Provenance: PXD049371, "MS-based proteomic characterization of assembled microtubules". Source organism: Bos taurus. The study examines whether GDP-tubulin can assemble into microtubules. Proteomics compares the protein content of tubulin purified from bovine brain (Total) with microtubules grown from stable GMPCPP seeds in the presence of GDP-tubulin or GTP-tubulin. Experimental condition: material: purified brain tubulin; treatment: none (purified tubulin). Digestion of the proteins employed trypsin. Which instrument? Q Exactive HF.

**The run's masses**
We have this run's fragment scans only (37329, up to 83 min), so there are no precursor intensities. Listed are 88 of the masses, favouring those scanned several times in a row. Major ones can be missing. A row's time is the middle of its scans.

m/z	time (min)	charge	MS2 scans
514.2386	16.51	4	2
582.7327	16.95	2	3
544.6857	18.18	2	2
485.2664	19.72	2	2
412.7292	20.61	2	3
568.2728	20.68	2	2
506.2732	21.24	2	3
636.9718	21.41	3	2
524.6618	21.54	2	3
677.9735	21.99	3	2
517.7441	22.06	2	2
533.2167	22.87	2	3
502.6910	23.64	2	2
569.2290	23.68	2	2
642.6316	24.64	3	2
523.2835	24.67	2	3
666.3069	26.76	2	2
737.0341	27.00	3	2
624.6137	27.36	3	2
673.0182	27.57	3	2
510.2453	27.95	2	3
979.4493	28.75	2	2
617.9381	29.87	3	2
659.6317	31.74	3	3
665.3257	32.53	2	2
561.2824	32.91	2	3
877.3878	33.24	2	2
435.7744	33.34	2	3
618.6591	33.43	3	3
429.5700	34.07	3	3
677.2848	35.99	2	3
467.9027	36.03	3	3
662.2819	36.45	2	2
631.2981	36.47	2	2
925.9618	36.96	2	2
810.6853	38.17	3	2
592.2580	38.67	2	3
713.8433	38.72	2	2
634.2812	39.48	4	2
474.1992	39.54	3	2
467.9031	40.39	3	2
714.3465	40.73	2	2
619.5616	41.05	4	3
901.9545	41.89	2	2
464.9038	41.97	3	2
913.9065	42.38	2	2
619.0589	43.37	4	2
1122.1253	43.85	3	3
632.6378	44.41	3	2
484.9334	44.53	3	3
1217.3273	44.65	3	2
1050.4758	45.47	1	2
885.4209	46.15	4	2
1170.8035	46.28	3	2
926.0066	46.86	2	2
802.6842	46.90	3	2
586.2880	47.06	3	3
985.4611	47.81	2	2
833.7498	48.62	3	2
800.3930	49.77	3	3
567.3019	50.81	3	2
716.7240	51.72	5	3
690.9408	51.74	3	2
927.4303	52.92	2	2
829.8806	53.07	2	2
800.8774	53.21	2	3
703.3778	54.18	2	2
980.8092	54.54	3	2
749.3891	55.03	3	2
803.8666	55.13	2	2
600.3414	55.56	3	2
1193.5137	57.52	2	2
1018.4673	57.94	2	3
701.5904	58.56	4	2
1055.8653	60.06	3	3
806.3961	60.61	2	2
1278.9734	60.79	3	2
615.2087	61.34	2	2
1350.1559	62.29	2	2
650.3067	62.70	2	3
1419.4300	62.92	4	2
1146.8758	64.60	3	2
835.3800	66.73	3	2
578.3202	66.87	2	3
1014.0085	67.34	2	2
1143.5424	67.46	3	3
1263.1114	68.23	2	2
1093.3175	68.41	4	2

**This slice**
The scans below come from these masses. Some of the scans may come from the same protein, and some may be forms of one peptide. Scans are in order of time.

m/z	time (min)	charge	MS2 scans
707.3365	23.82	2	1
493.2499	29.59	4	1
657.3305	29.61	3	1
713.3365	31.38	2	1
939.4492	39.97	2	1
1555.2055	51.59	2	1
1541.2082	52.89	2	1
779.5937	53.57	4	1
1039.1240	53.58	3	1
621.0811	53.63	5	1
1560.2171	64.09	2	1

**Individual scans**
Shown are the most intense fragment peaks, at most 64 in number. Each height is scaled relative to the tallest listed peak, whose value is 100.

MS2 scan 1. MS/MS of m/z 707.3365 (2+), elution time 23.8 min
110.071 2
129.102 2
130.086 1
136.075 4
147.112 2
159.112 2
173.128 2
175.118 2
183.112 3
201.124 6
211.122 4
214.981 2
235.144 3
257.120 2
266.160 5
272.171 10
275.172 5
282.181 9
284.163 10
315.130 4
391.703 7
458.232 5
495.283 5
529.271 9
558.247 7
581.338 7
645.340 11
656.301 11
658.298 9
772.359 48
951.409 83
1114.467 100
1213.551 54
Ranked matches: unknown

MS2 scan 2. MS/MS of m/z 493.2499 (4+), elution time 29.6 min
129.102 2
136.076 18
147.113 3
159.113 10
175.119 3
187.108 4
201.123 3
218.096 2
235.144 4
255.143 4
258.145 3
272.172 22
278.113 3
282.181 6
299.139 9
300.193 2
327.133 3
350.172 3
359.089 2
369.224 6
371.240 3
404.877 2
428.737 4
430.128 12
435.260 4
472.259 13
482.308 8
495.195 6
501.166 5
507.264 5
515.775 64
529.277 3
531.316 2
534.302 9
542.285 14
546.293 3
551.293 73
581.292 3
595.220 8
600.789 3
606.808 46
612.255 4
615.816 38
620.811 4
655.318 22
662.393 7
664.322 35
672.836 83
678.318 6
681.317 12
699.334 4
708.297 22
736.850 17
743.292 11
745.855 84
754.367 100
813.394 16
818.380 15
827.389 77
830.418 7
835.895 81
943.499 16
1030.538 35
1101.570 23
Ranked matches:
1. ISVYYNEASSH[Carbamidomethyl]KYVPR, probability 85%
2. ISVYYNEASSHK[Carbamidomethyl]YVPR, probability 5%
Same sequence; the site is what is uncertain.
From: Tubulin beta-3 chain (TUBB3, Q2T9S0)
Ion assignments for the leading candidate:
136.076: imm Y
159.113: SV-CO internal
175.119: y1
187.108: SV internal
201.123: b2
255.143: y2-NH3
272.172: y2
278.113: YN internal
282.181: b3-H2O
299.139: YY-CO internal
300.193: b3
327.133: YY internal
350.172: SVY internal
371.240: y3
428.737: y6++
472.259: y7++
507.264: y8-NH3++
515.775: y8++
534.302: y4
542.285: y9-H2O++
551.293: y9++
606.808: y10-H2O++
615.816: y10++
662.393: y5
664.322: y11-NH3++
672.836: y11++
745.855: y12-NH3++
754.367: y12++
827.389: y13-NH3++
835.895: y13++
943.499: y7
1030.538: y8
1101.570: y9

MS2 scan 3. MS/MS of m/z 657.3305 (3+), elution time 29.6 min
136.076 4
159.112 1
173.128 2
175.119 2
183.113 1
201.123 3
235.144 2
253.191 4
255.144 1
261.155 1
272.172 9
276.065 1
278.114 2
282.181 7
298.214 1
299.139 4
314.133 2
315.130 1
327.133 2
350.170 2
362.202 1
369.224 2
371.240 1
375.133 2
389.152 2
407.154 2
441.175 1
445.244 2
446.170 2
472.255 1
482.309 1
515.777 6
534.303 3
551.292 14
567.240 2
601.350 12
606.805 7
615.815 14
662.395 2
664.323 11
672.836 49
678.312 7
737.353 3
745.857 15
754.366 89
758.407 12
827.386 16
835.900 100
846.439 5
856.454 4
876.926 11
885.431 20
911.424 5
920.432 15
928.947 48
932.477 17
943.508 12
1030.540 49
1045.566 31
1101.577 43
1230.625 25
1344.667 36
The same neutral mass as scan 2, in a different charge state and at about the same time. Recurring here: that scan's y8, y8++, y9, y9++, y10++, y11++, y12++ and y13++.
Ranked matches:
1. ISVYYNEASSH[Carbamidomethyl]KYVPR, probability 70%
From: Tubulin beta-3 chain (TUBB3, Q2T9S0), if the peptide is right
Ion assignments:
136.076: imm Y
173.128: a2
175.119: y1
183.113: b2-H2O
201.123: b2
255.144: y2-NH3
272.172: y2
278.114: YN internal
282.181: b3-H2O
299.139: YY-CO internal
315.130: NEA internal
327.133: YY internal
350.170: SVY internal
371.240: y3
407.154: YNE internal
441.175: YYN internal
445.244: b4-H2O
472.255: y7++
515.777: y8++
534.303: y4
551.292: y9++
606.805: y10-H2O++
615.815: y10++
662.395: y5
664.323: y11-NH3++
672.836: y11++
745.857: y12-NH3++
754.366: y12++
827.386: y13-NH3++
835.900: y13++
876.926: y14-NH3++
885.431: y14++
920.432: y15-NH3++
928.947: y15++
943.508: y7
1030.540: y8
1101.577: y9
1230.625: y10
1344.667: y11

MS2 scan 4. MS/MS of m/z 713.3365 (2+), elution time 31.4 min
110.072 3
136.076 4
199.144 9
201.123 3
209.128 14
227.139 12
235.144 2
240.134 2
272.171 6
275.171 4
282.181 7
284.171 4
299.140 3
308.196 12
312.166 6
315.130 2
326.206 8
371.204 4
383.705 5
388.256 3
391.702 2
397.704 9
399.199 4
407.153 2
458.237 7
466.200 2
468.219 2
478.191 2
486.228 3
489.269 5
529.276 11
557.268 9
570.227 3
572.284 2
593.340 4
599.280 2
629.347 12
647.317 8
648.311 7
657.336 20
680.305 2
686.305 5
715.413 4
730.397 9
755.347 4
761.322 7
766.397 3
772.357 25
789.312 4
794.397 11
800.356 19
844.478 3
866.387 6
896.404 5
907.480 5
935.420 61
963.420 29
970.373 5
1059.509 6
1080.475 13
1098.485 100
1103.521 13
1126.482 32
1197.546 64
Ranked matches:
1. ISVYYNEASSHK[Formyl], probability 30%
2. ISVYYNEAS[Formyl]SHK, probability 25%
3. ISVYYNEASS[Formyl]HK, probability 25%
Same sequence; the site is what is uncertain.
From: Tubulin beta-3 chain (TUBB3, Q2T9S0)
Ion assignments for the leading candidate:
110.072: imm H
136.076: imm Y
201.123: b2
282.181: b3-H2O
312.166: y2
399.199: y3
468.219: y4-H2O
486.228: y4
557.268: y5
686.305: y6
800.356: y7
963.420: y8
1126.482: y9

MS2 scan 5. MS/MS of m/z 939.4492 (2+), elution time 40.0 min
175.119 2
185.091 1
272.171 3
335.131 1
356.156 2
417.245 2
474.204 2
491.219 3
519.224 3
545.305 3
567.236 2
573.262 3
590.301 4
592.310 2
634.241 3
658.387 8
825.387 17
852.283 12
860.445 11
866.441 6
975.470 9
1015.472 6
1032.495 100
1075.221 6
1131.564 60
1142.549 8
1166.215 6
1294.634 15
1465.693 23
Ranked matches:
1. IDPSGNYVGDSDLQLER, probability 99%
From: Tubulin beta-3 chain (TUBB3, Q2T9S0)
Ion assignments:
175.119: y1
185.091: PS internal
356.156: PSGN internal
417.245: y3
545.305: y4
567.236: b6-NH3
658.387: y5
825.387: y15++
860.445: y7
975.470: y8
1015.472: y9-NH3
1032.495: y9
1131.564: y10
1294.634: y11
1465.693: y13

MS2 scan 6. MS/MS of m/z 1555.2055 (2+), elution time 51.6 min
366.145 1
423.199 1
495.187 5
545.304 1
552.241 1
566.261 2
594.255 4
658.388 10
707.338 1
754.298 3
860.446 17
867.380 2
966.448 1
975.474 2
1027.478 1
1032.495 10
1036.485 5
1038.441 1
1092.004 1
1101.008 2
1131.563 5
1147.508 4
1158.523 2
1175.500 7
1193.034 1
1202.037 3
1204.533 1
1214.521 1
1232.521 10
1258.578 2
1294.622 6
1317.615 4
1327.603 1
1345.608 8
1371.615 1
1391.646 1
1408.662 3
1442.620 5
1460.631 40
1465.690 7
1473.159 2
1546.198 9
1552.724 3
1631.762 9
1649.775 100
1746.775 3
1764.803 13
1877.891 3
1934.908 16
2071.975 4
Against scan 5, the neutral mass is about 1231.51 Da heavier. The peaks in common include scan 5's y4, y5, y7, y8, y9, y10, y11 and y13.
Ranked matches:
1. FW[Dioxidation]EVISDEHGIDPSGNYVGDSDLQLER, probability 90%
From: Tubulin beta-3 chain (TUBB3, Q2T9S0)
Ion assignments:
366.145: b2
423.199: HGID internal
495.187: b3
545.304: y4
566.261: a4
594.255: b4
658.388: y5
707.338: b5
860.446: y7
975.474: y8
1027.478: y19-H2O++
1032.495: y9
1036.485: y19++
1038.441: b8
1092.004: y20-H2O++
1101.008: y20++
1131.563: y10
1147.508: a9
1158.523: y21++
1175.500: b9
1193.034: y22-H2O++
1202.037: y22++
1204.533: a10
1214.521: b10-H2O
1232.521: b10
1258.578: y23++
1294.622: y11
1317.615: a11
1327.603: b11-H2O
1345.608: b11
1391.646: y12-NH3
1408.662: y12
1442.620: b12-H2O
1460.631: b12
1465.690: y13
1473.159: y26-NH3++
1546.198: parent-H2O++
1552.724: y14
1631.762: y15-H2O
1649.775: y15
1764.803: y16
1877.891: y17
1934.908: y18
2071.975: y19

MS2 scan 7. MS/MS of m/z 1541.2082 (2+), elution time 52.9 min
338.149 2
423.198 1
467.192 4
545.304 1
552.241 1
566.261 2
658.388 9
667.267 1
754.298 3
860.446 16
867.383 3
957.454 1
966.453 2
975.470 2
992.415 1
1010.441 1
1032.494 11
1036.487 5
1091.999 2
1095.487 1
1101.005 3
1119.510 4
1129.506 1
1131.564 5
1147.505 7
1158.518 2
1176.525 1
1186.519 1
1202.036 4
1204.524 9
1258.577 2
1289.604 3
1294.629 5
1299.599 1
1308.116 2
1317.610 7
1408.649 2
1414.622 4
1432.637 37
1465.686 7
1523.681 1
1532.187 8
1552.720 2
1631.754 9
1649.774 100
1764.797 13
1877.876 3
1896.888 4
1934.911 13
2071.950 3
Compared with scan 6, the neutral mass is about 27.99 Da lighter. The peaks in common include that scan's y17, y18, y19, y19++, y20++, y21++, y22++ and y23++. Moved by the same mass: scan 6's b2 to 338.149, b3 to 467.192, b4 to 566.261, b8 to 1010.441, b9 to 1147.505.
Ranked matches:
1. FW[Trp->Kynurenin]EVISDEHGIDPSGNYVGDSDLQLER, probability 90%
From: Tubulin beta-3 chain (TUBB3, Q2T9S0)
Ion assignments:
338.149: b2
423.198: HGID internal
467.192: b3
545.304: y4
566.261: b4
658.388: y5
860.446: y7
957.454: y8-H2O
975.470: y8
1010.441: b8
1032.494: y9
1036.487: y19++
1091.999: y20-H2O++
1101.005: y20++
1119.510: a9
1131.564: y10
1147.505: b9
1158.518: y21++
1176.525: a10
1186.519: b10-H2O
1202.036: y22++
1204.524: b10
1258.577: y23++
1294.629: y11
1299.599: b11-H2O
1308.116: y24++
1317.610: b11
1414.622: b12-H2O
1432.637: b12
1465.686: y13
1532.187: parent-H2O++
1552.720: y14
1631.754: y15-H2O
1649.774: y15
1764.797: y16
1877.876: y17
1934.911: y18
2071.950: y19

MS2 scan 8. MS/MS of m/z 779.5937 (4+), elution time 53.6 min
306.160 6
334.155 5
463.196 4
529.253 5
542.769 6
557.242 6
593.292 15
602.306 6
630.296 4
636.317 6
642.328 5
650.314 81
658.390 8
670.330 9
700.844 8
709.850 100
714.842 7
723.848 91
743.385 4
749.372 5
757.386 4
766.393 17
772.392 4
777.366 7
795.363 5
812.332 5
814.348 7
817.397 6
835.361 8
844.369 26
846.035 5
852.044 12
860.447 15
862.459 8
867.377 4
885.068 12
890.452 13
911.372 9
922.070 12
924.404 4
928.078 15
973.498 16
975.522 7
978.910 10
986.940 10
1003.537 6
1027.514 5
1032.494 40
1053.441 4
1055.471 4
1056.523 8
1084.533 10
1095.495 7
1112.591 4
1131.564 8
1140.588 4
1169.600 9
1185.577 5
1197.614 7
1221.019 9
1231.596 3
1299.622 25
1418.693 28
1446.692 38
Ranked matches:
1. FWEVISDEHGIDPSGNYVGDSDLQLER and a calcium ion in place of two protons (+37.947 Da), position not fixed by the fragments, probability 40%
From: Tubulin beta-3 chain (TUBB3, Q2T9S0), if the peptide is right
Ion assignments:
306.160: a2
334.155: b2
463.196: b3
658.390: y5
814.348: y22+++
852.044: y23+++
860.447: y7
885.068: y24+++
911.372: b16++
928.078: y25+++
986.940: y18++
1032.494: y9
1055.471: y19++
1131.564: y10
1221.019: y22++

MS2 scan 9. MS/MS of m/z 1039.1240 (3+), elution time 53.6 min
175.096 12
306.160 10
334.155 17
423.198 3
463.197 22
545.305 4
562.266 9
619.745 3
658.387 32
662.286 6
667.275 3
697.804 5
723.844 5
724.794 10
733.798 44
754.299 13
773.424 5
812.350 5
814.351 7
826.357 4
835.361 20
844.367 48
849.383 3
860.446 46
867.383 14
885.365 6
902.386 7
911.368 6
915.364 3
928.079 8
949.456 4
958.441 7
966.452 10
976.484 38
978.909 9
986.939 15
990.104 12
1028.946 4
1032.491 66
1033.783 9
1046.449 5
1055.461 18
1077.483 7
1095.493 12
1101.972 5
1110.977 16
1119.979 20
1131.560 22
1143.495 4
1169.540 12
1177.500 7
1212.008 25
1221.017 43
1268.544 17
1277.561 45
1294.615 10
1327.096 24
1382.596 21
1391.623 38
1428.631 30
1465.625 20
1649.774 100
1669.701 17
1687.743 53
Against scan 6, the neutral mass is about 5.95 Da heavier. Recurring here: scan 6's y4, y5, y7, y9, y10, y11 and y15.
Ranked matches:
1. FWEVISDEHGIDPSGNYVGDSDLQLER and a calcium ion in place of two protons (+37.947 Da), position not fixed by the fragments, probability 90%
From: Tubulin beta-3 chain (TUBB3, Q2T9S0)
Ion assignments:
306.160: a2
334.155: b2
463.197: b3
545.305: y4
562.266: b4
658.387: y5
724.794: b12-H2O++
733.798: b12++
773.424: y6
860.446: y7
911.368: b16++
928.079: y25+++
958.441: y8-NH3
986.939: y18++
990.104: y26+++
1032.491: y9
1046.449: y19-H2O++
1055.461: y19++
1110.977: y20-H2O++
1119.979: y20++
1131.560: y10
1143.495: b9
1177.500: y21++
1212.008: y22-H2O++
1221.017: y22++
1268.544: y23-H2O++
1277.561: y23++
1294.615: y11
1327.096: y24++
1382.596: y25-H2O++
1391.623: y25++
1649.774: y15

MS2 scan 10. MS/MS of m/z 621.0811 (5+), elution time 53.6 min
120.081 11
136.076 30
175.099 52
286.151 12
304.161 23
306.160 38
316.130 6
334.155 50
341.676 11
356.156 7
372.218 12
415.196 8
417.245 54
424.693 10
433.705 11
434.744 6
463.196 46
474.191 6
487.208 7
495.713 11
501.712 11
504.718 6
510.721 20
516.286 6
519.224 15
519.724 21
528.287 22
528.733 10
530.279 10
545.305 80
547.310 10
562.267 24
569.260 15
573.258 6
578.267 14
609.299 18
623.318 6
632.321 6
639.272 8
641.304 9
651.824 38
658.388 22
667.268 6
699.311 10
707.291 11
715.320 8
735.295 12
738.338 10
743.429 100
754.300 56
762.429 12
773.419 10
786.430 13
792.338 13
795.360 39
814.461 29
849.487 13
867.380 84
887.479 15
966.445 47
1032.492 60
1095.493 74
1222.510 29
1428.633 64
Ranked matches:
1. FWEVISDEHGIDPSGNYVGDSDLQLER, carrying an aluminium ion in place of three protons (+23.958 Da) at an undetermined site, probability 40%
From: Tubulin beta-3 chain (TUBB3, Q2T9S0), if the peptide is right
Ion assignments:
120.081: imm F
136.076: imm Y
286.151: y2-H2O
304.161: y2
306.160: a2
334.155: b2
356.156: PSGN internal
415.196: WEV internal
417.245: y3
463.196: b3
519.724: y9-H2O++
528.287: y4-NH3
528.733: y9++
545.305: y4
562.267: b4
569.260: y10-H2O++
578.267: y10++
658.388: y5
699.311: y19+++
773.419: y6
1222.510: b22++
1428.633: b12

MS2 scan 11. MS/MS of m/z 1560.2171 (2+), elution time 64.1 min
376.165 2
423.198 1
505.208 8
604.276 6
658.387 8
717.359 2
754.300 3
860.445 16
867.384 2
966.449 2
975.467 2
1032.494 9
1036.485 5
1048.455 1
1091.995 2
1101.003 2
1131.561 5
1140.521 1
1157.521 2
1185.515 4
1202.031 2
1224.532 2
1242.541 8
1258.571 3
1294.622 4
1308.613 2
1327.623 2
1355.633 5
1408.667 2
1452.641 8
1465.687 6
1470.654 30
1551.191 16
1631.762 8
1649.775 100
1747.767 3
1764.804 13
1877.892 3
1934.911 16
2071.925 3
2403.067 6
Against scan 9, this peptide measures about 4.07 Da heavier. The peaks in common include scan 9's y5, y7, y9, y10, y11 and y15.
Ranked matches:
1. [Acetyl]-FWEVISDEHGIDPSGNYVGDSDLQLER, probability 85%
From: Tubulin beta-3 chain (TUBB3, Q2T9S0)
Ion assignments:
376.165: b2
423.198: HGID internal
505.208: b3
604.276: b4
658.387: y5
717.359: b5
860.445: y7
975.467: y8
1032.494: y9
1036.485: y19++
1048.455: b8
1091.995: y20-H2O++
1101.003: y20++
1131.561: y10
1157.521: a9
1185.515: b9
1202.031: y22++
1224.532: b10-H2O
1242.541: b10
1258.571: y23++
1294.622: y11
1327.623: a11
1355.633: b11
1408.667: y12
1452.641: b12-H2O
1465.687: y13
1470.654: b12
1631.762: y15-H2O
1649.775: y15
1747.767: y16-NH3
1764.804: y16
1877.892: y17
1934.911: y18
2403.067: y22

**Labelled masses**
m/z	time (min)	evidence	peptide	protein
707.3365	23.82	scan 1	unassigned	-
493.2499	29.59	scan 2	ISVYYNEASSH[Carbamidomethyl]KYVPR (site uncertain)	TUBB3
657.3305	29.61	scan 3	ISVYYNEASSH[Carbamidomethyl]KYVPR (uncertain)	TUBB3, if the peptide is right
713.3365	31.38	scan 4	ISVYYNEASSHK[Formyl] (site uncertain)	TUBB3
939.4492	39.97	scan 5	IDPSGNYVGDSDLQLER	TUBB3
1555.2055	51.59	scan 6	FW[Dioxidation]EVISDEHGIDPSGNYVGDSDLQLER	TUBB3
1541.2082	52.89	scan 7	FW[Trp->Kynurenin]EVISDEHGIDPSGNYVGDSDLQLER	TUBB3
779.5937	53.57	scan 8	FWEVISDEHGIDPSGNYVGDSDLQLER, carrying a calcium ion in place of two protons (+37.947 Da) at an undetermined site (only a guess)	TUBB3, if the peptide is right
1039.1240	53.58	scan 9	FWEVISDEHGIDPSGNYVGDSDLQLER plus a calcium ion in place of two protons (+37.947 Da), site not determined	TUBB3
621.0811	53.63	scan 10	FWEVISDEHGIDPSGNYVGDSDLQLER + an aluminium ion in place of three protons (+23.958 Da) (site open) (only a guess)	TUBB3, if the peptide is right
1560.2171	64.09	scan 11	[Acetyl]-FWEVISDEHGIDPSGNYVGDSDLQLER	TUBB3

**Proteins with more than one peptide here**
- Scans 2, 4, 5, 6, 7, 9 and 11: 4 peptides of Tubulin beta-3 chain (TUBB3, Q2T9S0). These scans cover residues 20-62 of its 450 residues. Scans 3, 8 and 10 may belong here too.